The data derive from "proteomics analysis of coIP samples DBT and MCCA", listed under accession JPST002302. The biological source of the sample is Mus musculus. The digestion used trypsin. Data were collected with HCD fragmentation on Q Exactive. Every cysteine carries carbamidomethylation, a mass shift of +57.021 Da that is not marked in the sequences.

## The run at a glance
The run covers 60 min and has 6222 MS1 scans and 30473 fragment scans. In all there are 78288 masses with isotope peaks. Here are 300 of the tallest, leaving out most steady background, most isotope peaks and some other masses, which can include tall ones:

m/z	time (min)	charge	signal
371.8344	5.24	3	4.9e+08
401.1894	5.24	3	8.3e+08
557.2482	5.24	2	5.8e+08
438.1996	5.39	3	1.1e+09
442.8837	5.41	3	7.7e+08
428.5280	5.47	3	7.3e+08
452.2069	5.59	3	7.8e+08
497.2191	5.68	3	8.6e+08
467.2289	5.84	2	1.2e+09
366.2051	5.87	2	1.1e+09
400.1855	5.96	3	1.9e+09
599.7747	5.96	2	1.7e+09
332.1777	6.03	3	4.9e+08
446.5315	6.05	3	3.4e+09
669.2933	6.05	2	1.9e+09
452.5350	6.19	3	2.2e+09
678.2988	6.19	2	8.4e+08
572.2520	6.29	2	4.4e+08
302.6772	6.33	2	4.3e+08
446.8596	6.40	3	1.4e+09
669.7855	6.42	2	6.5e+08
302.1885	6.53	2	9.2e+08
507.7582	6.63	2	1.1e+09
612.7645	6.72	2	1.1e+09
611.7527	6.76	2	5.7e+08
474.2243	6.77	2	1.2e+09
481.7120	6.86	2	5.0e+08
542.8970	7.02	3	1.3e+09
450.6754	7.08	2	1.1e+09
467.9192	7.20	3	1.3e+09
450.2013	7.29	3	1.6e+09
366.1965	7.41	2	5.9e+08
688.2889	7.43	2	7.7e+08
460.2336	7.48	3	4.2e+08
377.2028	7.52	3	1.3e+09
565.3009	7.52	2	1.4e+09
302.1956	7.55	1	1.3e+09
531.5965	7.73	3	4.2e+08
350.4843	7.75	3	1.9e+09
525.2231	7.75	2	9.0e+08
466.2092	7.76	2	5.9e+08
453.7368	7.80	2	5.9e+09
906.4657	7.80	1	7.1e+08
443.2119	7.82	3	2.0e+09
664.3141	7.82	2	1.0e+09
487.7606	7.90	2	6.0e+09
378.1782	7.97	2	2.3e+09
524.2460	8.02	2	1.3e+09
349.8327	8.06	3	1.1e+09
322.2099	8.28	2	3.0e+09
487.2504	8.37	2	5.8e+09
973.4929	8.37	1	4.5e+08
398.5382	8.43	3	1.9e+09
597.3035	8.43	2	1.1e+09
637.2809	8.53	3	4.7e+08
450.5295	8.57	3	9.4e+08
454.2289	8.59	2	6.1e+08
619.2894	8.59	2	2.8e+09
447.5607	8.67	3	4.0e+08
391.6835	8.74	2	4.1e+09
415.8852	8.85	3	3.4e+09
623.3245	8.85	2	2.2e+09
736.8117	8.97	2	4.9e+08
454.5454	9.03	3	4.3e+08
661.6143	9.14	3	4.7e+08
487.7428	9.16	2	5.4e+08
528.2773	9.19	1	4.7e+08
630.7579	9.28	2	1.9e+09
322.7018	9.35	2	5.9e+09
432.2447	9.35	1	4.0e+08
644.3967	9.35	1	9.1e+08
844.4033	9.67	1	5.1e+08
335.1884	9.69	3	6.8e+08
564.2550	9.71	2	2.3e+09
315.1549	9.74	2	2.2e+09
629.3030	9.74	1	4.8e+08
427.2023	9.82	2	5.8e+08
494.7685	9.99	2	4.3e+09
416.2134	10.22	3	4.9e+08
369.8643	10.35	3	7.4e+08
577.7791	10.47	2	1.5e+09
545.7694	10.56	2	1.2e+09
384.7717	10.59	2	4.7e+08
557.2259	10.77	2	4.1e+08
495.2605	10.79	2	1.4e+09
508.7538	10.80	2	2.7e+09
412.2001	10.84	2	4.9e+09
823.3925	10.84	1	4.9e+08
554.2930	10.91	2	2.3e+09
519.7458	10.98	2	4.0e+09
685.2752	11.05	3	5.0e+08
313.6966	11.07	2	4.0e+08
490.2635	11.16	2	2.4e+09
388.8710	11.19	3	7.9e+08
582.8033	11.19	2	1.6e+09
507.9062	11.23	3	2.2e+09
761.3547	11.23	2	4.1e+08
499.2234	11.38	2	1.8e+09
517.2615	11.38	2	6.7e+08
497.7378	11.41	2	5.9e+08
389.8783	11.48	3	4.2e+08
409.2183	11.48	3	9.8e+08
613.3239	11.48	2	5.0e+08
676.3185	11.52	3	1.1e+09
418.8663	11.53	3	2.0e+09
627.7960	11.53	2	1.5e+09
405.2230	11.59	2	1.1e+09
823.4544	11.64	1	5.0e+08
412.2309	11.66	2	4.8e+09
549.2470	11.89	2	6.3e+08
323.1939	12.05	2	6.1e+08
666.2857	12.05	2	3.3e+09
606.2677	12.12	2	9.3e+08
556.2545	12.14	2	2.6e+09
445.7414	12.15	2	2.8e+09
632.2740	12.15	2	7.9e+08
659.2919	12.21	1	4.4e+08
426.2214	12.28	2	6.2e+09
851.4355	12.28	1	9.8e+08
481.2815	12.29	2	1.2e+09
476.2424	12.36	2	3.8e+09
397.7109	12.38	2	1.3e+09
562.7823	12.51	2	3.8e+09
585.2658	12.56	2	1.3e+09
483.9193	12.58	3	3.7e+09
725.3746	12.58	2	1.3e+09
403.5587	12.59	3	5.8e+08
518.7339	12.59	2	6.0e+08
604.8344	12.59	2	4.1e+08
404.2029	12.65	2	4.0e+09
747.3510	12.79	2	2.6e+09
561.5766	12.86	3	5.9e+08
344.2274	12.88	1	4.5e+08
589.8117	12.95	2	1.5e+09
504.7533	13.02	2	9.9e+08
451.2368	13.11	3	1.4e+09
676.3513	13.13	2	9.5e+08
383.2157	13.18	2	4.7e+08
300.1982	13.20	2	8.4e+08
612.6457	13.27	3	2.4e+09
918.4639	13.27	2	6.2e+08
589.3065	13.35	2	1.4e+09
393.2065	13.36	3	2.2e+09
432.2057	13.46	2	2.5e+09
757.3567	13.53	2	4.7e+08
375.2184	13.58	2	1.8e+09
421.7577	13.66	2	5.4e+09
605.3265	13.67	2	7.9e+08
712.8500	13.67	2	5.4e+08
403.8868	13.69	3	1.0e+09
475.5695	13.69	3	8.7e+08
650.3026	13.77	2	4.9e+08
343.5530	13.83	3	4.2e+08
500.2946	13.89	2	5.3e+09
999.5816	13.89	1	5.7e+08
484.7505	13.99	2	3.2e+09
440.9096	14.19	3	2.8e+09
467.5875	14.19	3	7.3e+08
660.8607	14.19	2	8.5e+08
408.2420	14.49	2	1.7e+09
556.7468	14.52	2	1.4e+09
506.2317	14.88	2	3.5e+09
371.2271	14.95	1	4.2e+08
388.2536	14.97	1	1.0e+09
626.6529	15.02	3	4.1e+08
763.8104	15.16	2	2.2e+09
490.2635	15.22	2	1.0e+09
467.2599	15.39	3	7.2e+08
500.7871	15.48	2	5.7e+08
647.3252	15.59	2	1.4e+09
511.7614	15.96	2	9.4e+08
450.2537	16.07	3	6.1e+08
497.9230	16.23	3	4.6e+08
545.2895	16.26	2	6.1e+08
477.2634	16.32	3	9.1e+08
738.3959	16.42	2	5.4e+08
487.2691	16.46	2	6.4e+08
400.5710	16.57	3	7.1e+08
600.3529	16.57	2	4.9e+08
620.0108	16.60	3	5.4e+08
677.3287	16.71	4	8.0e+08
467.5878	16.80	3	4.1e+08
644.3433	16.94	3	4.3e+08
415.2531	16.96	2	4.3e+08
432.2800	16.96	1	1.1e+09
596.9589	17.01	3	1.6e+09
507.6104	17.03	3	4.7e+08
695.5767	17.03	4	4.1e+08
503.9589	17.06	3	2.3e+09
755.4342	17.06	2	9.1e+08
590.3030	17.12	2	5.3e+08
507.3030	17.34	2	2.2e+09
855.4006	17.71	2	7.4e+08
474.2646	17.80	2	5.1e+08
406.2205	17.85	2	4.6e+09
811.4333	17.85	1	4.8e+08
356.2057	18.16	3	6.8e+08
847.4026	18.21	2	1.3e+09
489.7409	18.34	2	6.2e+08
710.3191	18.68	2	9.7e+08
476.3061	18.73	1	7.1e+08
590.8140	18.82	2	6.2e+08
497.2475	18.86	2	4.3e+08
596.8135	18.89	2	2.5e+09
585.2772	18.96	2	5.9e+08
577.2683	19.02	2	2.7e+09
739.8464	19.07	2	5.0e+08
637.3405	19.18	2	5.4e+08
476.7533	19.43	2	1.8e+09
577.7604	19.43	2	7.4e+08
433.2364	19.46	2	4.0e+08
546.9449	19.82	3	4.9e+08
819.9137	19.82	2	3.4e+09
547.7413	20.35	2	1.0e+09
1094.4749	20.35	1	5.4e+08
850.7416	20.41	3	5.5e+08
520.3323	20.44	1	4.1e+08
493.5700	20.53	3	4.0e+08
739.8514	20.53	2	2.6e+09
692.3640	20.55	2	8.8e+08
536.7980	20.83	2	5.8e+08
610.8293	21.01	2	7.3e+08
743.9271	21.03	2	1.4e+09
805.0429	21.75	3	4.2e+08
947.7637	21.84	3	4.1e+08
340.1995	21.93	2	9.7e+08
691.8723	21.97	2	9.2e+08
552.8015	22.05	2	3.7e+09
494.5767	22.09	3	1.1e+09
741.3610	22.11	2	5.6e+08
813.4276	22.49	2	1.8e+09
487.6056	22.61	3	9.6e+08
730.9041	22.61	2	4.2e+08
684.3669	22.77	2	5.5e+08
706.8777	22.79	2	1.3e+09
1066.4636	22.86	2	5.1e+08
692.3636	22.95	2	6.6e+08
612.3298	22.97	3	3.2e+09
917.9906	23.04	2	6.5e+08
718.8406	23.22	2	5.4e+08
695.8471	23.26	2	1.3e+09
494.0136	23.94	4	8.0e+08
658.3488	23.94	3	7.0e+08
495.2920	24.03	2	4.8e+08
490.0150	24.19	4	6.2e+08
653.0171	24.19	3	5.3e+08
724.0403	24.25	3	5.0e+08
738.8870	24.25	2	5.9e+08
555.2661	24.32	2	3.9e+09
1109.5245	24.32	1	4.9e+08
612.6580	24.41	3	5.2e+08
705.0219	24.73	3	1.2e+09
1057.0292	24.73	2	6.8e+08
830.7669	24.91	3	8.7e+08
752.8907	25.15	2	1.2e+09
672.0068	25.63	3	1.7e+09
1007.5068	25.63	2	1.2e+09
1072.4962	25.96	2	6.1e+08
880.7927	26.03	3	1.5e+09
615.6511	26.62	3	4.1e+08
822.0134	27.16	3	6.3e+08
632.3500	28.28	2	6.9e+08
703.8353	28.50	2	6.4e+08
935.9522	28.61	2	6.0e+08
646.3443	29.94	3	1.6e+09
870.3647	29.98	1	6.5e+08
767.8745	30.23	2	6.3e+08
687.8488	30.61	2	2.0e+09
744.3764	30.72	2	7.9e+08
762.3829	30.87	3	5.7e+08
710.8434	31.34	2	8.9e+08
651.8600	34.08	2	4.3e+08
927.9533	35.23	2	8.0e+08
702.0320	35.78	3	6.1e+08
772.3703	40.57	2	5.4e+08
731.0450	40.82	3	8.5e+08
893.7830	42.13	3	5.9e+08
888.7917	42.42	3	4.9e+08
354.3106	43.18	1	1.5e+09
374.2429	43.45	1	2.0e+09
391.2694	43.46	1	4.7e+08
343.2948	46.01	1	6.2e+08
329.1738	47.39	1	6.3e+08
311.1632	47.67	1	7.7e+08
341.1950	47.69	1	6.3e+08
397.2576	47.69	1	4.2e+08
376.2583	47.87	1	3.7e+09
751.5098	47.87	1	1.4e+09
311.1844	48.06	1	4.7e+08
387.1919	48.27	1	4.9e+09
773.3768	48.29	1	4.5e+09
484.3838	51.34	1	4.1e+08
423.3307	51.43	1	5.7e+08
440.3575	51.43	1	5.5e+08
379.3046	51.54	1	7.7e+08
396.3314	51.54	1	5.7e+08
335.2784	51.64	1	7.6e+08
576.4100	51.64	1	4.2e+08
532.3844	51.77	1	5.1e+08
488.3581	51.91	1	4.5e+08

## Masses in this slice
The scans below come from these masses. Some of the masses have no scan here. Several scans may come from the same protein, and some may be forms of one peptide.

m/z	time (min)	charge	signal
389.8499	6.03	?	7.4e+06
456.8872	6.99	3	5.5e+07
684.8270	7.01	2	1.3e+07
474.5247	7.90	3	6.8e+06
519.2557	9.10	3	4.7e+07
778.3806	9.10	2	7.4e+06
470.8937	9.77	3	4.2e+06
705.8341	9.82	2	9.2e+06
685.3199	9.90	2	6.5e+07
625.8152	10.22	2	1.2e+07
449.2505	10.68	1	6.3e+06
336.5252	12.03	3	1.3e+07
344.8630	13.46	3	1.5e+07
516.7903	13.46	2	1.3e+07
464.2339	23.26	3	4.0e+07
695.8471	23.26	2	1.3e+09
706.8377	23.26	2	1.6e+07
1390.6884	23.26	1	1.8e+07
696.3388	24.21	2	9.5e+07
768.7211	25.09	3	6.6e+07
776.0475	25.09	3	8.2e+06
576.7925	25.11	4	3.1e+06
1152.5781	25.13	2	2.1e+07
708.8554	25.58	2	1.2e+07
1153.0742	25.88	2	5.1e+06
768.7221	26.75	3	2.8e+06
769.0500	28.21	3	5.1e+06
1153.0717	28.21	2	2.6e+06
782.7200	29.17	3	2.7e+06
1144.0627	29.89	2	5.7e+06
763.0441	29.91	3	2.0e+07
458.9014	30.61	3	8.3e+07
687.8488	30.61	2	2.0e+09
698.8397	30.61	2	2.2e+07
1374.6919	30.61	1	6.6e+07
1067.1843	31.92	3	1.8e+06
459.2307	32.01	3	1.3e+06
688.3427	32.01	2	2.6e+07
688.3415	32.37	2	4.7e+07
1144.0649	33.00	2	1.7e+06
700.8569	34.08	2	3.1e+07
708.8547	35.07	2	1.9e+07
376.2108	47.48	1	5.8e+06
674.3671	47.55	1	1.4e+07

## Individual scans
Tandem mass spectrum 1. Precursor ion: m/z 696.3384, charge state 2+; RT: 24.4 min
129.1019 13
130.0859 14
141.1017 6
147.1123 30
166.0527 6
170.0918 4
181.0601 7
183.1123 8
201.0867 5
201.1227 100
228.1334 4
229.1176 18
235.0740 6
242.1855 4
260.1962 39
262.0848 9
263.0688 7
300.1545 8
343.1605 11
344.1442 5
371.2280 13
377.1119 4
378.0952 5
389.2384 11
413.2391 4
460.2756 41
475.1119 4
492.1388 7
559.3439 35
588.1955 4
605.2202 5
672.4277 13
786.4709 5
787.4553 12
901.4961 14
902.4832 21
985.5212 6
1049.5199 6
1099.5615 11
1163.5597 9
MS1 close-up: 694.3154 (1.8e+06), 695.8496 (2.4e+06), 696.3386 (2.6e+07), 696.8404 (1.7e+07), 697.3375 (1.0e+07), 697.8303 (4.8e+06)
Top hit: VEM(ox)N(deam)ENVLGELK 65% / VEM(ox)NEN(deam)VLGELK 20% / VEM(ox)NN(deam)EVLGELK 10%
Protein: Ectopic P granules protein 5 homolog (Epg5, Q80TA9)
Interpreted peaks, taking the likeliest candidate: 147.1123 y1, 260.1962 y2, 389.2384 y3, 559.3439 y5, 901.4961 y8, 1163.5597 y10, 229.1176 b2, 129.1019 y1-H2O, 130.0859 y1-NH3, 242.1855 y2-H2O, 371.2280 y3-H2O, 1099.5615 y10-CH4SO, 201.1227 a2, 235.0740 internal M(ox)N(deam)-CO, 263.0688 internal M(ox)N(deam), 300.1545 internal LGE, 343.1605 internal ENV, 413.2391 internal LGEL

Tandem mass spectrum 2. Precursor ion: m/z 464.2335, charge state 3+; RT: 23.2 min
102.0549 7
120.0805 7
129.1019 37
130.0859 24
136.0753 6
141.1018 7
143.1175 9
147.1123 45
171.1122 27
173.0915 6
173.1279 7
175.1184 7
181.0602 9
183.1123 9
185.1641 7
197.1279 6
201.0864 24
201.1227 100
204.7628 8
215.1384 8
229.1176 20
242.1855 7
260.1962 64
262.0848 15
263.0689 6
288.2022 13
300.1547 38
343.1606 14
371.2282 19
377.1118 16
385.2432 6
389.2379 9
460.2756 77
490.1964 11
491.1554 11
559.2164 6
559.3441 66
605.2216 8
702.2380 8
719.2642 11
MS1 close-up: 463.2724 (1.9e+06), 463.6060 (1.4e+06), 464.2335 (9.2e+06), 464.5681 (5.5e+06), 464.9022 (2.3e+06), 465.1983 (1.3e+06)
Top hit: VEM(ox)NENVLGELK 98%
Protein: Ectopic P granules protein 5 homolog (Epg5, Q80TA9)
Interpreted peaks: 147.1123 y1, 260.1962 y2, 389.2379 y3, 559.3441 y5, 229.1176 b2, 490.1964 b4, 129.1019 y1-H2O, 130.0859 y1-NH3, 242.1855 y2-H2O, 371.2282 y3-H2O, 201.1227 a2, 143.1175 internal LG-CO, 171.1122 internal LG, 262.0848 internal M(ox)N, 300.1547 internal LGE, 343.1606 internal ENV, 102.0549 imm E

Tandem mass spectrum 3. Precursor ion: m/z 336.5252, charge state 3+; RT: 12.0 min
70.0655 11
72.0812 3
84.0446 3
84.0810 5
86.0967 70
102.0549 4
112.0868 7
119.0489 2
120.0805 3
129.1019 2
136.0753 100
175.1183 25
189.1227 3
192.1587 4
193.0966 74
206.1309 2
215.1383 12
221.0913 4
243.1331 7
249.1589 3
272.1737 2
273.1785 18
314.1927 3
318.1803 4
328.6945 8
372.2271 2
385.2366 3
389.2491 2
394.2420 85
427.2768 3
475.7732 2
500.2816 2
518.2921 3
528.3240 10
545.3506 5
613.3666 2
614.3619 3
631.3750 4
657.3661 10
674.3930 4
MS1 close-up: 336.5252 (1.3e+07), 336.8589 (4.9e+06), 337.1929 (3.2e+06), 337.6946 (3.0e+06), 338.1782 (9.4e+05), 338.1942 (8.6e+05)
Top hit: GYIETLRR 99%
Interpreted peaks: 175.1183 y1, 545.3506 y4, 273.1785 y4(2+), 674.3930 y5, 394.2420 y6(2+), 475.7732 y7(2+), 221.0913 b2, 314.1927 y2-NH3, 427.2768 y3-NH3, 528.3240 y4-NH3, 657.3661 y5-NH3, 328.6945 y5-H2O(2+), 385.2366 y6-H2O(2+), 193.0966 a2, 215.1383 internal TL, 243.1331 internal IE, 500.2816 internal ETLR, 84.0446 imm E-H2O, 86.0967 imm L/I, 102.0549 imm E, 112.0868 imm R-NH3, 136.0753 imm Y

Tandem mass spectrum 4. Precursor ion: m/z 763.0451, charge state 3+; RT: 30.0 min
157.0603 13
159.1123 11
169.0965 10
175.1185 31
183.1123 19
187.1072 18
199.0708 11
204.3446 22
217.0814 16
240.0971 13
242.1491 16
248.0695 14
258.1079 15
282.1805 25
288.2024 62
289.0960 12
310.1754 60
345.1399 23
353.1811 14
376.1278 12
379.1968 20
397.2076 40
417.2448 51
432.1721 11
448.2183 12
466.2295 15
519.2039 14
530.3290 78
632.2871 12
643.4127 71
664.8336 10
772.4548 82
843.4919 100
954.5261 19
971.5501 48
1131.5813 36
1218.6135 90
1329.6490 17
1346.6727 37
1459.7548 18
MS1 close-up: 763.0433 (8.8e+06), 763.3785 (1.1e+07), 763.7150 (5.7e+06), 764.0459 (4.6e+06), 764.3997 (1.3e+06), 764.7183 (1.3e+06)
Top hit: (pyro)-QVVSSSEQLQSCQAEIIELR 99%
Interpreted peaks: 175.1185 y1, 288.2024 y2, 417.2448 y3, 530.3290 y4, 643.4127 y5, 772.4548 y6, 843.4919 y7, 971.5501 y8, 1131.5813 y9, 1218.6135 y10, 1346.6727 y11, 1459.7548 y12, 310.1754 b3, 397.2076 b4, 954.5261 y8-NH3, 1329.6490 y11-NH3, 664.8336 y11-H2O(2+), 379.1968 b4-H2O, 466.2295 b5-H2O, 183.1123 a2, 282.1805 a3, 159.1123 internal VS-CO, 169.0965 internal VS-H2O, 187.1072 internal VS, 199.0708 internal SE-H2O, 217.0814 internal SE, 240.0971 internal EQ-H2O, 242.1491 internal QL, 248.0695 internal SC, 258.1079 internal EQ, 289.0960 internal CQ, 345.1399 internal SEQ, 376.1278 internal QSC, 432.1721 internal SSEQ

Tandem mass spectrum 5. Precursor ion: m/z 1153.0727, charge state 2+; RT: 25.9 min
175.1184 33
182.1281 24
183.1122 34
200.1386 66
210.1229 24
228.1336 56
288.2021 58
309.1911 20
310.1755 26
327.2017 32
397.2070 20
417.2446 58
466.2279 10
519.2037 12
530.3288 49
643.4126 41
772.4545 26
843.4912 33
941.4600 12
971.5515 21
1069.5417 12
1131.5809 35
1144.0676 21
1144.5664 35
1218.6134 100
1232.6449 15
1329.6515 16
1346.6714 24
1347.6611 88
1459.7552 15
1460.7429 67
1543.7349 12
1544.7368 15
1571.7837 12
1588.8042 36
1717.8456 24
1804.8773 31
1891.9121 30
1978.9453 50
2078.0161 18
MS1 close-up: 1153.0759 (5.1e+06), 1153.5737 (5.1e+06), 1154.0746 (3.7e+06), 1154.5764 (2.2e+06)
Relative to scan 4, this peptide measures about 18.02 Da heavier. Recurring here: that scan's y3, y4, y5, y6, y7, y8, y9 and y10.
Top hit: QVVSSSEQLQ(deam)SCQAEIIELR 60% / QVVSSSEQ(deam)LQSCQAEIIELR 35%
Interpreted peaks, taking the likeliest candidate: 175.1184 y1, 288.2021 y2, 417.2446 y3, 530.3288 y4, 643.4126 y5, 772.4545 y6, 843.4912 y7, 971.5515 y8, 1131.5809 y9, 1218.6134 y10, 1347.6611 y11, 1460.7429 y12, 1588.8042 y13, 1717.8456 y14, 1804.8773 y15, 1891.9121 y16, 1978.9453 y17, 2078.0161 y18, 228.1336 b2, 327.2017 b3, 1329.6515 y11-H2O, 1571.7837 y13-NH3, 210.1229 b2-H2O, 309.1911 b3-H2O, 310.1755 b3-NH3, 397.2070 b4-NH3, 941.4600 b9-NH3, 200.1386 a2, 1144.0676 parent-H2O(2+), 1144.5664 parent-NH3(2+)

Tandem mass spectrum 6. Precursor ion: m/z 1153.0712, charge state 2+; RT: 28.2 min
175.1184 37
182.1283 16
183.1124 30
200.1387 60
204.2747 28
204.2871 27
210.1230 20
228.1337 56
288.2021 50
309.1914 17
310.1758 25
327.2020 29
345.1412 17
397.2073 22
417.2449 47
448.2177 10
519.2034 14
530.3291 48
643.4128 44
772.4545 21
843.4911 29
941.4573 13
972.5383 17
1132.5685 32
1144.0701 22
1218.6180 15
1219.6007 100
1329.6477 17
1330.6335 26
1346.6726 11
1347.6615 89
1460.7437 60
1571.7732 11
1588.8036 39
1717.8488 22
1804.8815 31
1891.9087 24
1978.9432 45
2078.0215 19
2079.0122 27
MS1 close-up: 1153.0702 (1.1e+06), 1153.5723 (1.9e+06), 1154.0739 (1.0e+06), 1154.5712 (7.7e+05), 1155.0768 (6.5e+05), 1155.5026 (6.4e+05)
Relative to scan 4, this peptide measures about 18.01 Da heavier. Shared peaks include scan 4's y1, y2, y3, y4, y5, y6 and y7.
Top hit: QVVSSSEQLQSCQ(deam)AEIIELR 99%
Interpreted peaks: 175.1184 y1, 288.2021 y2, 417.2449 y3, 530.3291 y4, 643.4128 y5, 772.4545 y6, 843.4911 y7, 972.5383 y8, 1132.5685 y9, 1219.6007 y10, 1347.6615 y11, 1460.7437 y12, 1588.8036 y13, 1717.8488 y14, 1804.8815 y15, 1891.9087 y16, 1978.9432 y17, 2078.0215 y18, 228.1337 b2, 327.2020 b3, 1329.6477 y11-H2O, 1330.6335 y11-NH3, 1571.7732 y13-NH3, 210.1230 b2-H2O, 309.1914 b3-H2O, 310.1758 b3-NH3, 397.2073 b4-NH3, 941.4573 b9-NH3, 200.1387 a2, 1144.0701 parent-H2O(2+), 345.1412 internal SEQ, 2079.0122 y18 iso1

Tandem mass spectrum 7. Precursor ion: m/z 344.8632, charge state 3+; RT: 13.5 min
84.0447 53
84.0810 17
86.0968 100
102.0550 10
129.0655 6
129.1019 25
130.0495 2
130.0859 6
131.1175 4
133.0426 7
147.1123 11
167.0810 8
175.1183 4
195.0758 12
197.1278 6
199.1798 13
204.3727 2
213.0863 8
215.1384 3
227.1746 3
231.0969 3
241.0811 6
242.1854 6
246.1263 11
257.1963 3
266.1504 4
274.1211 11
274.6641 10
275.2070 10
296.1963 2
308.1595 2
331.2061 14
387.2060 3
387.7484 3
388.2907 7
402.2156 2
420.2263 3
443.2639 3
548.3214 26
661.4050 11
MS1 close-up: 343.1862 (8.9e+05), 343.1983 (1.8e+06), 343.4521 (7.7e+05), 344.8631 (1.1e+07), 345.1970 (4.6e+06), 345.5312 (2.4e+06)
Top hit: EELLCLKK 50% / EELICLKK 50%
Interpreted peaks, taking the likeliest candidate: 147.1123 y1, 275.2070 y2, 388.2907 y3, 548.3214 y4, 274.6641 y4(2+), 661.4050 y5, 331.2061 y5(2+), 387.7484 y6(2+), 129.1019 y1-H2O, 130.0859 y1-NH3, 257.1963 y2-H2O, 266.1504 y4-NH3(2+), 443.2639 y7-H2O(2+), 241.0811 b2-H2O, 102.0550 a1, 231.0969 a2, 199.1798 internal LL-CO, 227.1746 internal LL, 242.1854 internal LK, 246.1263 internal LC-CO, 274.1211 internal LC, 387.2060 internal LLC, 402.2156 internal CLK, 84.0447 imm E-H2O, 84.0810 imm K-NH3, 86.0968 imm L/I, 133.0426 imm C(cam)

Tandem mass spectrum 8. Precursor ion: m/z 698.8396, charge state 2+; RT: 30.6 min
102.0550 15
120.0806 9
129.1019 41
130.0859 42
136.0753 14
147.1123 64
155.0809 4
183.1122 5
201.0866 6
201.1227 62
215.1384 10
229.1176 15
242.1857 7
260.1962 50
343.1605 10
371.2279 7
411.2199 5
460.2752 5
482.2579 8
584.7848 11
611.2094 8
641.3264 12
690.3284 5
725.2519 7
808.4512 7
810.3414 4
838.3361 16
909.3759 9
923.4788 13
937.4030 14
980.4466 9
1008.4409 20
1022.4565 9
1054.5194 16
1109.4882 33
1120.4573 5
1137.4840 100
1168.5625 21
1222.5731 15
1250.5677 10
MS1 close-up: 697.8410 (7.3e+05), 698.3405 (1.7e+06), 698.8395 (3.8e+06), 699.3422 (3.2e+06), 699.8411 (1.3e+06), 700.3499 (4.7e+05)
Relative to scan 2, the neutral mass is about 5.99 Da heavier. Recurring here: that scan's b2, y1 and y2.
Top hit: VEMNENVLGELK + a sodium ion in place of a proton (+21.982 Da) (site open) 75% / VENMENVLGELK + a sodium ion in place of a proton (+21.982 Da) (site open) 15%
Protein: Ectopic P granules protein 5 homolog (Epg5, Q80TA9), if the peptide is right
Interpreted peaks, taking the likeliest candidate: 147.1123 y1, 260.1962 y2, 923.4788 y8, 1168.5625 y10, 584.7848 y10(2+), 229.1176 b2, 838.3361 b7, 1008.4409 b9, 1137.4840 b10, 1250.5677 b11, 129.1019 y1-H2O, 130.0859 y1-NH3, 242.1857 y2-H2O, 371.2279 y3-H2O, 1120.4573 b10-NH3, 201.1227 a2, 810.3414 a7, 980.4466 a9, 1109.4882 a10, 1222.5731 a11, 690.3284 parent-NH3(2+), 102.0550 imm E

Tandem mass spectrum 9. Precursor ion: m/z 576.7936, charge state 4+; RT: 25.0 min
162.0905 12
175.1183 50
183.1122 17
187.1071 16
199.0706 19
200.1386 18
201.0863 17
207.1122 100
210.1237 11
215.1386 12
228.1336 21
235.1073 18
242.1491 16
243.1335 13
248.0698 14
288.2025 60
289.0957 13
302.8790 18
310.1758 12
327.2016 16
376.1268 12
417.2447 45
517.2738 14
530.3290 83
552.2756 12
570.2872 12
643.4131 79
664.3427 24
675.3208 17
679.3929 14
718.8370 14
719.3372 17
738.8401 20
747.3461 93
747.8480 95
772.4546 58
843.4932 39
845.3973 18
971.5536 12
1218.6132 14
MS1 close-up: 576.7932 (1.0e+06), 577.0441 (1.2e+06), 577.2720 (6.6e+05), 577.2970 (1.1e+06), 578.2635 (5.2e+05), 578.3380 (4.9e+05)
Relative to scan 6, this peptide measures about 0.98 Da lighter. Shared peaks include scan 6's b3, y1, y2, y3, y4, y5, y6 and y7. Shifted by that mass: scan 6's y8 to 971.5536, y10 to 1218.6132.
Top hit: QVVSSSEQLQSCQAEIIELR 99%
Interpreted peaks: 175.1183 y1, 288.2025 y2, 417.2447 y3, 530.3290 y4, 643.4131 y5, 772.4546 y6, 843.4932 y7, 971.5536 y8, 1218.6132 y10, 228.1336 b2, 327.2016 b3, 845.3973 b8, 210.1237 b2-H2O, 310.1758 b3-NH3, 570.2872 b6-H2O, 200.1386 a2, 187.1071 internal VS, 201.0863 internal AE, 215.1386 internal EI-CO, 242.1491 internal QL, 243.1335 internal EI, 248.0698 internal SC, 289.0957 internal CQ, 376.1268 internal QSC

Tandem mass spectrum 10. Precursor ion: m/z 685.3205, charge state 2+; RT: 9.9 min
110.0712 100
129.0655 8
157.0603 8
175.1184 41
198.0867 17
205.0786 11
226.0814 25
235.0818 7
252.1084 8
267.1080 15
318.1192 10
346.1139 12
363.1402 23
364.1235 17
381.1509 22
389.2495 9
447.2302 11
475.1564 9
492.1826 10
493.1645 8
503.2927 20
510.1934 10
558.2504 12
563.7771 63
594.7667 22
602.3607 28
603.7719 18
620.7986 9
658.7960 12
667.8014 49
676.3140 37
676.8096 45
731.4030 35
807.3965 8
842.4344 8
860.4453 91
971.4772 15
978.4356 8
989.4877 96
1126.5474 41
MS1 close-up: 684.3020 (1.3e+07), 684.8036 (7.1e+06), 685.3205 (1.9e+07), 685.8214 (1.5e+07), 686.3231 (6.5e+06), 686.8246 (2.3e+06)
Top hit: Q(deam)NHEEEVNTLR 80% / QN(deam)HEEEVNTLR 20%
Protein: Keratin, type I cuticular Ha3-II (Krt33b, Q61897) (or a close relative), a common contaminant
Interpreted peaks, taking the likeliest candidate: 175.1184 y1, 389.2495 y3, 503.2927 y4, 602.3607 y5, 731.4030 y6, 860.4453 y7, 989.4877 y8, 1126.5474 y9, 563.7771 y9(2+), 620.7986 y10(2+), 381.1509 b3, 510.1934 b4, 842.4344 y7-H2O, 971.4772 y8-H2O, 226.0814 b2-H2O, 363.1402 b3-H2O, 364.1235 b3-NH3, 492.1826 b4-H2O, 493.1645 b4-NH3, 676.3140 parent-H2O(2+), 676.8096 parent-NH3(2+), 252.1084 internal NH, 267.1080 internal HE, 110.0712 imm H

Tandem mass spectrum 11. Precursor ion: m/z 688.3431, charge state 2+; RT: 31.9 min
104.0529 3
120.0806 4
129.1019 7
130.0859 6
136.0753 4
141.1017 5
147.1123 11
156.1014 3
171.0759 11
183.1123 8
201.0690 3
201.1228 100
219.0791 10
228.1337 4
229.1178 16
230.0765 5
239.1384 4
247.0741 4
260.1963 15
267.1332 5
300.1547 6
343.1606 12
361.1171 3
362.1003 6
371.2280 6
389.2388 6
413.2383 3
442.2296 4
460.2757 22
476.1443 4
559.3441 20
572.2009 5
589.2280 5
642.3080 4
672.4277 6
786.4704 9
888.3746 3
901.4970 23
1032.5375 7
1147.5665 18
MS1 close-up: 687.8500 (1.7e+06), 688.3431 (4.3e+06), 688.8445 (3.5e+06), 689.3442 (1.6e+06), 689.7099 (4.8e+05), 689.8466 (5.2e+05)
Against scan 2, this peptide measures about 15.01 Da lighter. Recurring here: that scan's b2, y1, y2, y3 and y5.
Top hit: VEMN(deam)ENVLGELK 95%
Protein: Ectopic P granules protein 5 homolog (Epg5, Q80TA9)
Interpreted peaks: 147.1123 y1, 260.1963 y2, 389.2388 y3, 559.3441 y5, 901.4970 y8, 1147.5665 y10, 229.1178 b2, 129.1019 y1-H2O, 130.0859 y1-NH3, 371.2280 y3-H2O, 201.1228 a2, 219.0791 internal MN(deam)-CO, 247.0741 internal MN(deam), 300.1547 internal LGE, 343.1606 internal ENV, 413.2383 internal LGEL, 104.0529 imm M

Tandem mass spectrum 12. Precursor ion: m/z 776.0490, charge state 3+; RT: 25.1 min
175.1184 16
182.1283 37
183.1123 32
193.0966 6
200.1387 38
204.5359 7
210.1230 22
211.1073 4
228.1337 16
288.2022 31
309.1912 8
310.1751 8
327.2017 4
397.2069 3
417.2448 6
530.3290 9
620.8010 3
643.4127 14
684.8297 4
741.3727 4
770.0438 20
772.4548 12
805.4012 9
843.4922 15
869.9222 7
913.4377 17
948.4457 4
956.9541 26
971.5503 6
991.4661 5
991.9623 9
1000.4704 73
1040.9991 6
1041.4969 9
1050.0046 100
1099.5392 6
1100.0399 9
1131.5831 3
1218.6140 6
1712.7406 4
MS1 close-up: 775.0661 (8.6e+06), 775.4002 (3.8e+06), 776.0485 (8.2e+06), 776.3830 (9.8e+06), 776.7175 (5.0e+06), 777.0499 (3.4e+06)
Top hit: unknown

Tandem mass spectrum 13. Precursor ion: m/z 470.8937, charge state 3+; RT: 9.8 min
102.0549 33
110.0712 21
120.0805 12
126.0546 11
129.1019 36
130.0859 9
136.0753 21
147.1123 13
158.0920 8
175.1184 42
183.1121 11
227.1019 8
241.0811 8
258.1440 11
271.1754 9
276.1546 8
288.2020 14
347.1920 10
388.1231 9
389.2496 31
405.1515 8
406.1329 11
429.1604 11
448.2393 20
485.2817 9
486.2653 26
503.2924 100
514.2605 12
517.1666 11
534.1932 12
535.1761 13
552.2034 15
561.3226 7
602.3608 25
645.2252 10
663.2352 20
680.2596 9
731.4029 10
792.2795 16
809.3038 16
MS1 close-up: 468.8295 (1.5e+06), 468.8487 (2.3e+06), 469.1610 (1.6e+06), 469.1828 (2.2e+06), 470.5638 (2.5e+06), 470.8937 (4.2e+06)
Top hit: (ac)-QNHEEEVNTLR 80%
Protein: Keratin, type I cuticular Ha3-II (Krt33b, Q61897) (or a close relative), a common contaminant, if the peptide is right
Interpreted peaks: 175.1184 y1, 288.2020 y2, 389.2496 y3, 503.2924 y4, 602.3608 y5, 731.4029 y6, 680.2596 b5, 809.3038 b6, 405.1515 b6(2+), 158.0920 y1-NH3, 271.1754 y2-NH3, 485.2817 y4-H2O, 486.2653 y4-NH3, 534.1932 b4-NH3, 663.2352 b5-NH3, 792.2795 b6-NH3, 102.0549 imm E, 110.0712 imm H

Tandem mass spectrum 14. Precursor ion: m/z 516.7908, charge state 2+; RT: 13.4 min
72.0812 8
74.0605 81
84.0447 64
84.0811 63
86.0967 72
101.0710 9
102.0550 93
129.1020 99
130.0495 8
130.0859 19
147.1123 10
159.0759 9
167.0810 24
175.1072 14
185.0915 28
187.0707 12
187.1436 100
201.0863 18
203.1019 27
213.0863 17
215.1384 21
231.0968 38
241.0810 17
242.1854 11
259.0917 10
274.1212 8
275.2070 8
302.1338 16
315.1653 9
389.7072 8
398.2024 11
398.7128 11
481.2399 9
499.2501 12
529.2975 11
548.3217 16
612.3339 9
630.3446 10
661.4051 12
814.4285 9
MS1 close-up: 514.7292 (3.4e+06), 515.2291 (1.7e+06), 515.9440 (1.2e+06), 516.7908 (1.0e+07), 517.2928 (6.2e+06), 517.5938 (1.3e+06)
Top hit: EELLCLKK 50% / EELICLKK 50%
Interpreted peaks, taking the likeliest candidate: 147.1123 y1, 275.2070 y2, 548.3217 y4, 661.4051 y5, 259.0917 b2, 129.1020 y1-H2O, 130.0859 y1-NH3, 241.0810 b2-H2O, 102.0550 a1, 231.0968 a2, 84.0447 imm E-H2O, 84.0811 imm K-NH3, 86.0967 imm L/I

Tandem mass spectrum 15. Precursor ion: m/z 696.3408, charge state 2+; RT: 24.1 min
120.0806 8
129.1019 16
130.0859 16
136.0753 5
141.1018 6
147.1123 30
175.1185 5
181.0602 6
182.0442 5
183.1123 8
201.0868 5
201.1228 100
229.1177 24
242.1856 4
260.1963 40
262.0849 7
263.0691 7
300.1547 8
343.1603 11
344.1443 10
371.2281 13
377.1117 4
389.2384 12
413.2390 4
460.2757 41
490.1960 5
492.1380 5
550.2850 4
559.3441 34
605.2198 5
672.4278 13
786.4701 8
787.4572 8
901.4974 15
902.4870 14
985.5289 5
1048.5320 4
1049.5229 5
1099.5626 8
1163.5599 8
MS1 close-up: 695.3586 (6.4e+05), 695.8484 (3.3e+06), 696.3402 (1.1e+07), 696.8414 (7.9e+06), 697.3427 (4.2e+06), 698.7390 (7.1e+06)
Relative to scan 2, this peptide measures about 0.99 Da heavier. Recurring here: that scan's b2, b4, y1, y2, y3 and y5.
Top hit: VEM(ox)NEN(deam)VLGELK 50% / VEM(ox)N(deam)ENVLGELK 35% / VENM(ox)EN(deam)VLGELK 5%
Protein: Ectopic P granules protein 5 homolog (Epg5, Q80TA9)
Interpreted peaks, taking the likeliest candidate: 147.1123 y1, 260.1963 y2, 389.2384 y3, 559.3441 y5, 902.4870 y8, 1163.5599 y10, 229.1177 b2, 490.1960 b4, 129.1019 y1-H2O, 130.0859 y1-NH3, 242.1856 y2-H2O, 371.2281 y3-H2O, 1099.5626 y10-CH4SO, 201.1228 a2, 262.0849 internal M(ox)N, 300.1547 internal LGE, 344.1443 internal EN(deam)V, 413.2390 internal LGEL

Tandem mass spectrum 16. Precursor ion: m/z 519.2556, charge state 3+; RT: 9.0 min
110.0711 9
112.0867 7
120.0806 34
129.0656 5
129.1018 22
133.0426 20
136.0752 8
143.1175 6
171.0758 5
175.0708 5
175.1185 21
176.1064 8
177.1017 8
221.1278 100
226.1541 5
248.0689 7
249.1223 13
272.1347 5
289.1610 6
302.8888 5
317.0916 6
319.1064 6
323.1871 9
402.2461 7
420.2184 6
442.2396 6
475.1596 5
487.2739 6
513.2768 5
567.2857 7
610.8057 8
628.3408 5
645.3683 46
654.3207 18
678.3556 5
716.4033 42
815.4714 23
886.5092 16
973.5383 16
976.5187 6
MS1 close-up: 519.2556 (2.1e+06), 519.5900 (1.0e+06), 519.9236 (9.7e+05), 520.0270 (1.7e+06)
Top hit: TFSSCSAVAPKTGSR 99%
Interpreted peaks: 175.1185 y1, 420.2184 y4, 645.3683 y6, 323.1871 y6(2+), 716.4033 y7, 815.4714 y8, 886.5092 y9, 973.5383 y10, 487.2739 y10(2+), 567.2857 y11(2+), 610.8057 y12(2+), 654.3207 y13(2+), 249.1223 b2, 628.3408 y6-NH3, 221.1278 a2, 175.0708 internal SS, 226.1541 internal PK, 248.0689 internal SC, 319.1064 internal CSA, 112.0867 imm R-NH3, 120.0806 imm F, 133.0426 imm C(cam)

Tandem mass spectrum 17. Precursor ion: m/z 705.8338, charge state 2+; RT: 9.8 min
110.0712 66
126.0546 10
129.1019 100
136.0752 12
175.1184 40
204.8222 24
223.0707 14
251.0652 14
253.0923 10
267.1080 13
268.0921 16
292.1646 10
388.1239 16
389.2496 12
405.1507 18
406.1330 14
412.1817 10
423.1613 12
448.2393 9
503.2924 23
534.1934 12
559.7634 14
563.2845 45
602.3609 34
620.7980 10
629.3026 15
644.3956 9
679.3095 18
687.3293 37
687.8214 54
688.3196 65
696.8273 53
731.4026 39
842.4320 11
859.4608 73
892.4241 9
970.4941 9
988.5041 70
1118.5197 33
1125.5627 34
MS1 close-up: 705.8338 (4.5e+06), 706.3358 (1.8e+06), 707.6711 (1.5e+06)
Top hit: (ac)-QNHEEEVNTLR 75%
Protein: Keratin, type I cuticular Ha3-II (Krt33b, Q61897) (or a close relative), a common contaminant, if the peptide is right
Interpreted peaks: 175.1184 y1, 389.2496 y3, 503.2924 y4, 602.3609 y5, 731.4026 y6, 620.7980 y10(2+), 842.4320 y7-H2O, 267.1080 b2-H2O, 268.0921 b2-NH3, 534.1934 b4-NH3, 696.8273 parent-H2O(2+), 110.0712 imm H

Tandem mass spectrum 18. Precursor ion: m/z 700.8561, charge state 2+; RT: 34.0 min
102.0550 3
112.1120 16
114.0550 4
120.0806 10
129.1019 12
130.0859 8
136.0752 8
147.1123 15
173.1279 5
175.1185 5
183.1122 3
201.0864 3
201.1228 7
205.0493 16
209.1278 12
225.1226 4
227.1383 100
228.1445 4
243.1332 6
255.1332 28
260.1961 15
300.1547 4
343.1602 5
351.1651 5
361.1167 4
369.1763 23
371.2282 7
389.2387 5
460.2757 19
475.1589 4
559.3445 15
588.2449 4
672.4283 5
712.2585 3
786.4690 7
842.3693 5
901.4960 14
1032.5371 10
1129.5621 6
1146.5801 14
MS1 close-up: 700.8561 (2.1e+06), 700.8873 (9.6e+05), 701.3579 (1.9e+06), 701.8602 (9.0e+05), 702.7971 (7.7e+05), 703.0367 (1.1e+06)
Top hit: (+26)-VEMNENVLGELK 50% / (+26)-VENMENVLGELK 35%
Protein: Ectopic P granules protein 5 homolog (Epg5, Q80TA9), if the peptide is right
Interpreted peaks, taking the likeliest candidate: 147.1123 y1, 260.1961 y2, 389.2387 y3, 559.3445 y5, 901.4960 y8, 1146.5801 y10, 255.1332 b2, 842.3693 b7, 129.1019 y1-H2O, 130.0859 y1-NH3, 371.2282 y3-H2O, 1129.5621 y10-NH3, 227.1383 a2, 225.1226 internal EL-H2O, 243.1332 internal EL, 300.1547 internal LGE, 343.1602 internal ENV, 102.0550 imm E, 228.1445 a2 iso1

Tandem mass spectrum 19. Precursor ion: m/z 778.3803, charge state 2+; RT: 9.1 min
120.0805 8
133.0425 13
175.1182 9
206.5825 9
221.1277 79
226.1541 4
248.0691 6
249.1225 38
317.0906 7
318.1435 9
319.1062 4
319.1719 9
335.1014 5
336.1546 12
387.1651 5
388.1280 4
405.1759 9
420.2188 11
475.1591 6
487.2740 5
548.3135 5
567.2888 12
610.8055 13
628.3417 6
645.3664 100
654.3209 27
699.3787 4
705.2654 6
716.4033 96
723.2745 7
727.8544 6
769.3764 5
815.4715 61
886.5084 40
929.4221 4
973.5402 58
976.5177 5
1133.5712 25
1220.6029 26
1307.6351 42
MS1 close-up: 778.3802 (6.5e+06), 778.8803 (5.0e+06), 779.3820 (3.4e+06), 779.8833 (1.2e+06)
The same neutral mass as scan 16, at another charge and at about the same time. The peaks in common include scan 16's y7, y8, y9, y10, y10(2+), y11(2+), y12(2+) and y13(2+).
Top hit: TFSSCSAVAPKTGSR 99%
Interpreted peaks: 175.1182 y1, 319.1719 y3, 420.2188 y4, 548.3135 y5, 645.3664 y6, 716.4033 y7, 815.4715 y8, 886.5084 y9, 973.5402 y10, 487.2740 y10(2+), 1133.5712 y11, 567.2888 y11(2+), 1220.6029 y12, 610.8055 y12(2+), 1307.6351 y13, 654.3209 y13(2+), 727.8544 y14(2+), 249.1225 b2, 336.1546 b3, 628.3417 y6-NH3, 699.3787 y7-NH3, 318.1435 b3-H2O, 405.1759 b4-H2O, 723.2745 b7-H2O, 221.1277 a2, 769.3764 parent-H2O(2+), 226.1541 internal PK, 248.0691 internal SC, 317.0906 internal SSC-H2O, 319.1062 internal CSA, 335.1014 internal SSC, 120.0805 imm F, 133.0425 imm C(cam)

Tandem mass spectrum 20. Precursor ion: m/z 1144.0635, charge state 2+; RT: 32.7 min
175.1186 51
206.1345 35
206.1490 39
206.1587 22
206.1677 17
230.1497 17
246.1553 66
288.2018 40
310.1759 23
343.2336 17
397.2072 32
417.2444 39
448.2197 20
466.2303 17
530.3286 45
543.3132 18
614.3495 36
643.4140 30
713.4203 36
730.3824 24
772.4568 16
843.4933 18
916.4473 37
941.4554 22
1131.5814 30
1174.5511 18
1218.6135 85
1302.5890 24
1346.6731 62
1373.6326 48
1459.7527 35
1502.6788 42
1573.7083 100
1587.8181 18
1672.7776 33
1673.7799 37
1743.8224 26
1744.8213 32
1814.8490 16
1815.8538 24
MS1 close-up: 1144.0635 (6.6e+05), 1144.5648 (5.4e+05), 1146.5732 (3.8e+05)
Same neutral mass as scan 4, in a different charge state, but 3 min later. Recurring here: scan 4's y4, y5, y6, y7, y9, y10, y11 and y12.
Top hit: (pyro)-QVVSSSEQLQSCQAEIIELR 99%
Interpreted peaks: 175.1186 y1, 288.2018 y2, 417.2444 y3, 530.3286 y4, 643.4140 y5, 772.4568 y6, 843.4933 y7, 1131.5814 y9, 1218.6135 y10, 1346.6731 y11, 1459.7527 y12, 730.3824 y12(2+), 1587.8181 y13, 310.1759 b3, 397.2072 b4, 941.4554 b9, 466.2303 b5-H2O

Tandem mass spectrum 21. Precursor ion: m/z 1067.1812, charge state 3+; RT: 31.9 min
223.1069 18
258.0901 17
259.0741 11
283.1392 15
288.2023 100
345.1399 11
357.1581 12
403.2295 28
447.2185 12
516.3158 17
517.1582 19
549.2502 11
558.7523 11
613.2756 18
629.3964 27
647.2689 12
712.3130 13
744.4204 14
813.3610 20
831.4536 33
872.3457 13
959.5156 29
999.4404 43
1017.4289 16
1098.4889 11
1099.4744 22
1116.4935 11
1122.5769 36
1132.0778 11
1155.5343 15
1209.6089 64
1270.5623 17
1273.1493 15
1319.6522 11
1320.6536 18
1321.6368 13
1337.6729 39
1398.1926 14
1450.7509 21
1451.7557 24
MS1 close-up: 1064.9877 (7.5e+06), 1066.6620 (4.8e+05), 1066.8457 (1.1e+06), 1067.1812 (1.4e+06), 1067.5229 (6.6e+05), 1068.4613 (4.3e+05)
Top hit: no reliable match

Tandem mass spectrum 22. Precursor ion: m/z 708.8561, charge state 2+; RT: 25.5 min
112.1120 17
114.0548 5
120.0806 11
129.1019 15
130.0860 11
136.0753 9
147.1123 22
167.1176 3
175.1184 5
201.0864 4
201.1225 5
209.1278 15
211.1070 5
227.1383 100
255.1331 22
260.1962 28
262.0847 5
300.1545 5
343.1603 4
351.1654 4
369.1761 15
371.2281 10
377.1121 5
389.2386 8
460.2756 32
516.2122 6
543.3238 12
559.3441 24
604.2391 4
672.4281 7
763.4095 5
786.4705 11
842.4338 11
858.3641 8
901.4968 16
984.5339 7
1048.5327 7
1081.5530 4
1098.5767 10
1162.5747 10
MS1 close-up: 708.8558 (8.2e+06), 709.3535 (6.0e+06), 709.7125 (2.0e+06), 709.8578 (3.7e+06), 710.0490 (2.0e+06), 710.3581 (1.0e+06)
Compared with scan 2, the neutral mass is about 26.02 Da heavier. Recurring here: scan 2's y1, y2, y3 and y5. Shifted by that mass: that scan's b2 to 255.1331, b4 to 516.2122.
Top hit: (+26)-VEM(ox)NENVLGELK 60% / (+26)-VENM(ox)ENVLGELK 25%
Protein: Ectopic P granules protein 5 homolog (Epg5, Q80TA9), if the peptide is right
Interpreted peaks, taking the likeliest candidate: 147.1123 y1, 260.1962 y2, 389.2386 y3, 559.3441 y5, 901.4968 y8, 1162.5747 y10, 255.1331 b2, 516.2122 b4, 858.3641 b7, 129.1019 y1-H2O, 130.0860 y1-NH3, 371.2281 y3-H2O, 1098.5767 y10-CH4SO, 227.1383 a2, 262.0847 internal M(ox)N, 300.1545 internal LGE, 343.1603 internal ENV

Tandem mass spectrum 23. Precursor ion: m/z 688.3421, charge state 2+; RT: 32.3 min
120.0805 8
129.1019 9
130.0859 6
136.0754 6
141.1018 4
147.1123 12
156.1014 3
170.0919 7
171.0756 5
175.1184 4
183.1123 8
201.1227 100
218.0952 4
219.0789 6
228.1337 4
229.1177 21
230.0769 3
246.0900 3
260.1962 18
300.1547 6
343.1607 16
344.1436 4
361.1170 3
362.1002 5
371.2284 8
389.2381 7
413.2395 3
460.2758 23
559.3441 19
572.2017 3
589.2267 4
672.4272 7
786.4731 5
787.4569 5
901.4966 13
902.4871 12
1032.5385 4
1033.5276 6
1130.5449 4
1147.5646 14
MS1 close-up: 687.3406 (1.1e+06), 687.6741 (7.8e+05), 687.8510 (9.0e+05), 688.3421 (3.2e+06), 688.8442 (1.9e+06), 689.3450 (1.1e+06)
The same precursor as scan 11 and at about the same time. Recurring here: scan 11's b2, y1, y2, y3, y5, y8 and y10.
Top hit: VEMN(deam)ENVLGELK 70% / VEMNEN(deam)VLGELK 20% / VEMNN(deam)EVLGELK 5%
Protein: Ectopic P granules protein 5 homolog (Epg5, Q80TA9)
Interpreted peaks, taking the likeliest candidate: 147.1123 y1, 260.1962 y2, 389.2381 y3, 559.3441 y5, 901.4966 y8, 1147.5646 y10, 229.1177 b2, 129.1019 y1-H2O, 130.0859 y1-NH3, 371.2284 y3-H2O, 1130.5449 y10-NH3, 201.1227 a2, 300.1547 internal LGE, 343.1607 internal ENV, 413.2395 internal LGEL

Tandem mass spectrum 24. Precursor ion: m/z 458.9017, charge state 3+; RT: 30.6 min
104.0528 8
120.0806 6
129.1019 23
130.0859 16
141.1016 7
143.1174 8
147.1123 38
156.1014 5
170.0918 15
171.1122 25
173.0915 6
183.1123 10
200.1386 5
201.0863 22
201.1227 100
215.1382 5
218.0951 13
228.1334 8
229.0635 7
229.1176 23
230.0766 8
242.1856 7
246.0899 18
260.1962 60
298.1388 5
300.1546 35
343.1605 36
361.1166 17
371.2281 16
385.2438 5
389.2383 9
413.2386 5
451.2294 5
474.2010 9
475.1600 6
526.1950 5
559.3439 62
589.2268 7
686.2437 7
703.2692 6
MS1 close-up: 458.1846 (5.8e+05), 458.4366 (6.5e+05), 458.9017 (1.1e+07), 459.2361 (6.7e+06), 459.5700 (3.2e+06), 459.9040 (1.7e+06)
Compared with scan 11, the neutral mass is about 0.99 Da lighter. Recurring here: that scan's b2, y1, y2, y3 and y5.
Top hit: VEMNENVLGELK 98%
Protein: Ectopic P granules protein 5 homolog (Epg5, Q80TA9)
Interpreted peaks: 147.1123 y1, 260.1962 y2, 389.2383 y3, 559.3439 y5, 229.1176 b2, 474.2010 b4, 129.1019 y1-H2O, 130.0859 y1-NH3, 242.1856 y2-H2O, 371.2281 y3-H2O, 201.1227 a2, 143.1174 internal LG-CO, 171.1122 internal LG, 218.0951 internal MN-CO, 246.0899 internal MN, 300.1546 internal LGE, 343.1605 internal ENV, 413.2386 internal LGEL, 104.0528 imm M

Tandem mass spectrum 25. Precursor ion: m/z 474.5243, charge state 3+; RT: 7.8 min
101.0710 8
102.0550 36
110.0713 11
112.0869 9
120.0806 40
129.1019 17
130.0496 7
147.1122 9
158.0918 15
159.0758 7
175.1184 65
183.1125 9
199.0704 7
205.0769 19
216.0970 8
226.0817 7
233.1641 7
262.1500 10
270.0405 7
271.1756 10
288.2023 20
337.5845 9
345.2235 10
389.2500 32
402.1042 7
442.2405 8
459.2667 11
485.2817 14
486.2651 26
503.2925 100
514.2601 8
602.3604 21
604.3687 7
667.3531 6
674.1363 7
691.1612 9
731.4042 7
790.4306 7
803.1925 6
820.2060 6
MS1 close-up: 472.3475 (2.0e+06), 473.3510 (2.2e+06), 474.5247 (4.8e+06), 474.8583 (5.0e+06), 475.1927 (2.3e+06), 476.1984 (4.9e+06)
Top hit: QNHEEEVNTLR and an iron(III) ion in place of three protons (+52.911 Da), position not fixed by the fragments 90%
Protein: Keratin, type I cuticular Ha3-II (Krt33b, Q61897) (or a close relative), a common contaminant
Interpreted peaks: 175.1184 y1, 288.2023 y2, 389.2500 y3, 503.2925 y4, 602.3604 y5, 731.4042 y6, 691.1612 b5, 820.2060 b6, 158.0918 y1-NH3, 271.1756 y2-NH3, 485.2817 y4-H2O, 486.2651 y4-NH3, 226.0817 b2-NH3, 674.1363 b5-NH3, 101.0710 a1, 216.0970 internal NT, 102.0550 imm E, 110.0713 imm H, 112.0869 imm R-NH3

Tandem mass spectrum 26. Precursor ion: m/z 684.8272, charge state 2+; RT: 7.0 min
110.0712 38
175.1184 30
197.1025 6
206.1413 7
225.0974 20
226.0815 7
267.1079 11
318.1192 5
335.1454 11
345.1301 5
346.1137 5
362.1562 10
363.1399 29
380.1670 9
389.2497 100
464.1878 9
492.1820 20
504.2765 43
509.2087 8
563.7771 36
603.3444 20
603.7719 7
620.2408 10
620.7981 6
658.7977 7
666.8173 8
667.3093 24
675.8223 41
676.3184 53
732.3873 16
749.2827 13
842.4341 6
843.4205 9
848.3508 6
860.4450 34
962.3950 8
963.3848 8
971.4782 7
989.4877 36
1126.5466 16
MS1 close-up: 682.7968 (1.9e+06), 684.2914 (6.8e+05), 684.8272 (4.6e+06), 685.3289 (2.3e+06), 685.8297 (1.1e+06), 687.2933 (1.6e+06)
Top hit: QNHEEEVNTLR 99%
Protein: Keratin, type I cuticular Ha3-II (Krt33b, Q61897) (or a close relative), a common contaminant
Interpreted peaks: 175.1184 y1, 389.2497 y3, 860.4450 y7, 989.4877 y8, 1126.5466 y9, 563.7771 y9(2+), 620.7981 y10(2+), 380.1670 b3, 509.2087 b4, 842.4341 y7-H2O, 843.4205 y7-NH3, 971.4782 y8-H2O, 225.0974 b2-H2O, 226.0815 b2-NH3, 362.1562 b3-H2O, 363.1399 b3-NH3, 492.1820 b4-NH3, 620.2408 b5-H2O, 749.2827 b6-H2O, 848.3508 b7-H2O, 962.3950 b8-H2O, 963.3848 b8-NH3, 675.8223 parent-H2O(2+), 676.3184 parent-NH3(2+), 267.1079 internal HE, 110.0712 imm H

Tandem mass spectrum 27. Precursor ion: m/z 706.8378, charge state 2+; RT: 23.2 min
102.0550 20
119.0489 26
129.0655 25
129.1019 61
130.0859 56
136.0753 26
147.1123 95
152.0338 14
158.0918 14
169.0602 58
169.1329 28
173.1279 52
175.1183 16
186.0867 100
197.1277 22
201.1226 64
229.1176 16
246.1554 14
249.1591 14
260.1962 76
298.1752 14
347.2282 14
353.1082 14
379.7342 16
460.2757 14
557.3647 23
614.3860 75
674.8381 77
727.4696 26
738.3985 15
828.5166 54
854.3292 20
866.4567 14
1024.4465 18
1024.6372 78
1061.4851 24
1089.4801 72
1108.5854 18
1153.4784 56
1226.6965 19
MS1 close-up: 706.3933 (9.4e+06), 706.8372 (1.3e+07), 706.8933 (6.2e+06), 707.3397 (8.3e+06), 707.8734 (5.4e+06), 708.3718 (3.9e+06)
Top hit: VEM(ox)NENVLGELK plus a sodium ion in place of a proton (+21.982 Da), site not determined 40%
Protein: Ectopic P granules protein 5 homolog (Epg5, Q80TA9), if the peptide is right
Interpreted peaks: 147.1123 y1, 260.1962 y2, 229.1176 b2, 854.3292 b7, 1153.4784 b10, 129.1019 y1-H2O, 130.0859 y1-NH3, 1089.4801 b10-CH4SO, 201.1226 a2, 674.8381 parent-CH4SO(2+), 102.0550 imm E

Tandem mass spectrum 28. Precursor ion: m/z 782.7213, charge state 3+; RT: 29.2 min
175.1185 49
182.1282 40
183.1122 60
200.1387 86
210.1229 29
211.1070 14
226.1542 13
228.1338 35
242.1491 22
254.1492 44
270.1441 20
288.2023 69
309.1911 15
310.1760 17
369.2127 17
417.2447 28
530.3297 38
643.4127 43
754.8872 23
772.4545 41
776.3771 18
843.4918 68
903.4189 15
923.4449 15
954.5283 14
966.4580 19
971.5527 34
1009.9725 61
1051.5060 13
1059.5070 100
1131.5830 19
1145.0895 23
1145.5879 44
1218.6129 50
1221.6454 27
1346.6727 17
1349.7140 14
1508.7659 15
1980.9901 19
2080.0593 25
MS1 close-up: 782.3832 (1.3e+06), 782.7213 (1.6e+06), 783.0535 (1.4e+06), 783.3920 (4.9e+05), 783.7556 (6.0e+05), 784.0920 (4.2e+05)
Top hit: unidentified

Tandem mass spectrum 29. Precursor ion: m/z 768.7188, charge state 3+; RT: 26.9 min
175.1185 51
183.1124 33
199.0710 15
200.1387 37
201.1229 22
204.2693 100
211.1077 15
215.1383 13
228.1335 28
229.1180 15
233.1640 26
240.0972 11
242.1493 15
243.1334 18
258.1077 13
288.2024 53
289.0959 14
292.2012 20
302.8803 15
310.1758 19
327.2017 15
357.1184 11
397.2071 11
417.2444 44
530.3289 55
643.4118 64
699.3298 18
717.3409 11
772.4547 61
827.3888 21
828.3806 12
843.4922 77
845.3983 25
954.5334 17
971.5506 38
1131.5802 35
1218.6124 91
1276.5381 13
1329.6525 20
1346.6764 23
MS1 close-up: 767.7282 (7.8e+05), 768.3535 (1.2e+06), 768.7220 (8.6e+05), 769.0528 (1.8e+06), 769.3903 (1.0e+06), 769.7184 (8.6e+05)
Same neutral mass as scan 9, in a different charge state, but 2 min later. Recurring here: that scan's y2, y3, y4, y5, y6, y7, y8 and y10.
Top hit: QVVSSSEQLQSCQAEIIELR 99%
Interpreted peaks: 175.1185 y1, 288.2024 y2, 417.2444 y3, 530.3289 y4, 643.4118 y5, 772.4547 y6, 843.4922 y7, 971.5506 y8, 1131.5802 y9, 1218.6124 y10, 1346.6764 y11, 228.1335 b2, 327.2017 b3, 717.3409 b7, 845.3983 b8, 1329.6525 y11-NH3, 211.1077 b2-NH3, 310.1758 b3-NH3, 397.2071 b4-NH3, 699.3298 b7-H2O, 827.3888 b8-H2O, 200.1387 a2, 215.1383 internal EI-CO, 240.0972 internal EQ-H2O, 242.1493 internal QL, 243.1334 internal EI, 258.1077 internal EQ, 289.0959 internal CQ

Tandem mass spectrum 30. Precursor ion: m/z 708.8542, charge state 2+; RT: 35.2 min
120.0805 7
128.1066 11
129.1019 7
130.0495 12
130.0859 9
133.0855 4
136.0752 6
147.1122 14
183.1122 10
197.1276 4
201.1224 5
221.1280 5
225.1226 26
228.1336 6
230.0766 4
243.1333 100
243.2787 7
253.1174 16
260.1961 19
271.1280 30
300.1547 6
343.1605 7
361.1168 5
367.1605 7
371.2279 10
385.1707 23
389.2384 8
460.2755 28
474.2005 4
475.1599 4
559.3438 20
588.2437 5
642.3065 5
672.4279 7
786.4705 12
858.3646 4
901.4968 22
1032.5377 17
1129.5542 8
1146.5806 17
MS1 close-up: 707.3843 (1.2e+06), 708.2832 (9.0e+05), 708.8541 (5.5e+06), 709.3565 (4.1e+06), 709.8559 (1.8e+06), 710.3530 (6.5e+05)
Top hit: (ac)-VEMNENVLGELK 50% / (ac)-VENMENVLGELK 30%
Protein: Ectopic P granules protein 5 homolog (Epg5, Q80TA9), if the peptide is right
Interpreted peaks, taking the likeliest candidate: 147.1122 y1, 260.1961 y2, 389.2384 y3, 559.3438 y5, 901.4968 y8, 1146.5806 y10, 271.1280 b2, 858.3646 b7, 129.1019 y1-H2O, 130.0859 y1-NH3, 371.2279 y3-H2O, 1129.5542 y10-NH3, 253.1174 b2-H2O, 243.1333 a2, 300.1547 internal LGE, 343.1605 internal ENV

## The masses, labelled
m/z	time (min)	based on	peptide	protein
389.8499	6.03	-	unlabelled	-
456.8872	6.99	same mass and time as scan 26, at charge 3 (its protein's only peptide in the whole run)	QNHEEEVNTLR	Krt33b (or a close relative), a contaminant (rests on one peptide)
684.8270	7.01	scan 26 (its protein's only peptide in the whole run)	QNHEEEVNTLR	Krt33b (or a close relative), a contaminant (rests on one peptide)
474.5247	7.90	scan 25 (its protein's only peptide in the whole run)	QNHEEEVNTLR plus an iron(III) ion in place of three protons (+52.911 Da), site not determined	Krt33b (or a close relative), a contaminant (rests on one peptide)
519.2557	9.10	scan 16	TFSSCSAVAPKTGSR	-
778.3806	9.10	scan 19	TFSSCSAVAPKTGSR	-
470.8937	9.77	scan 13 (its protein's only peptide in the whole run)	(ac)-QNHEEEVNTLR (uncertain)	Krt33b (or a close relative), a contaminant, if the peptide is right (rests on one peptide)
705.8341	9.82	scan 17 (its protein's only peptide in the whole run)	(ac)-QNHEEEVNTLR (uncertain)	Krt33b (or a close relative), a contaminant, if the peptide is right (rests on one peptide)
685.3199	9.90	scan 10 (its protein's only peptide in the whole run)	Q(deam)NHEEEVNTLR (site uncertain)	Krt33b (or a close relative), a contaminant (rests on one peptide)
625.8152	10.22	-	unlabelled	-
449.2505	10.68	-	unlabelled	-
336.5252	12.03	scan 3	GYIETLRR	-
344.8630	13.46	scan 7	EELLCLKK (I or L uncertain)	-
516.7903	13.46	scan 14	EELLCLKK (I or L uncertain)	-
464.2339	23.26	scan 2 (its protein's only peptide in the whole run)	VEM(ox)NENVLGELK	Epg5 (rests on one peptide)
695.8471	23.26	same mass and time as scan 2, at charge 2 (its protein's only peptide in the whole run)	VEM(ox)NENVLGELK	Epg5 (rests on one peptide)
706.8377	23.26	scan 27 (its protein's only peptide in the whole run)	VEM(ox)NENVLGELK with a sodium ion in place of a proton (+21.982 Da) (unlocalised) (only a guess)	Epg5, if the peptide is right (rests on one peptide)
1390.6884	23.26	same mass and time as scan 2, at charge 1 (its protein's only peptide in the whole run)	VEM(ox)NENVLGELK	Epg5 (rests on one peptide)
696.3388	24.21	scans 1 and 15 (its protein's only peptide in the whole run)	VEM(ox)N(deam)ENVLGELK (site uncertain)	Epg5 (rests on one peptide)
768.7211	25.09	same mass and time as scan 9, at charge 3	QVVSSSEQLQSCQAEIIELR	-
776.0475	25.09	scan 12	unlabelled	-
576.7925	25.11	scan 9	QVVSSSEQLQSCQAEIIELR	-
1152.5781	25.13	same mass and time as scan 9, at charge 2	QVVSSSEQLQSCQAEIIELR	-
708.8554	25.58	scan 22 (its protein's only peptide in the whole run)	(+26)-VEM(ox)NENVLGELK (uncertain)	Epg5, if the peptide is right (rests on one peptide)
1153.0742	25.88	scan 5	QVVSSSEQLQ(deam)SCQAEIIELR (site uncertain)	-
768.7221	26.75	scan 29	QVVSSSEQLQSCQAEIIELR	-
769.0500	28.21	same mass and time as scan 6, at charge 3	QVVSSSEQLQSCQ(deam)AEIIELR	-
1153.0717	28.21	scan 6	QVVSSSEQLQSCQ(deam)AEIIELR	-
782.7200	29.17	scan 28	unlabelled	-
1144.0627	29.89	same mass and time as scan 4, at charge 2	(pyro)-QVVSSSEQLQSCQAEIIELR	-
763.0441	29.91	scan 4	(pyro)-QVVSSSEQLQSCQAEIIELR	-
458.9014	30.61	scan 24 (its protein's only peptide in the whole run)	VEMNENVLGELK	Epg5 (rests on one peptide)
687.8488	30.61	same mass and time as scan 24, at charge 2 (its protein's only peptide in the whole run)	VEMNENVLGELK	Epg5 (rests on one peptide)
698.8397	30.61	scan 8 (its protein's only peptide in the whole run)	VEMNENVLGELK, carrying a sodium ion in place of a proton (+21.982 Da) at an undetermined site (uncertain)	Epg5, if the peptide is right (rests on one peptide)
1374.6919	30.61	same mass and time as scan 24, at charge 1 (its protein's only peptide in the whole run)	VEMNENVLGELK	Epg5 (rests on one peptide)
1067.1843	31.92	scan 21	unlabelled	-
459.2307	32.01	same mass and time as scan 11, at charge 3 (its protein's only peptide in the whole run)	VEMN(deam)ENVLGELK	Epg5 (rests on one peptide)
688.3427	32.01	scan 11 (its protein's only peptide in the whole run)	VEMN(deam)ENVLGELK	Epg5 (rests on one peptide)
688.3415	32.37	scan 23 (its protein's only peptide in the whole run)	VEMN(deam)ENVLGELK (site uncertain)	Epg5 (rests on one peptide)
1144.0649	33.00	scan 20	(pyro)-QVVSSSEQLQSCQAEIIELR	-
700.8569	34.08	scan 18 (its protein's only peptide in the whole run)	(+26)-VEMNENVLGELK (only a guess)	Epg5, if the peptide is right (rests on one peptide)
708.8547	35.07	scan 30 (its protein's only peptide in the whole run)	(ac)-VEMNENVLGELK (only a guess)	Epg5, if the peptide is right (rests on one peptide)
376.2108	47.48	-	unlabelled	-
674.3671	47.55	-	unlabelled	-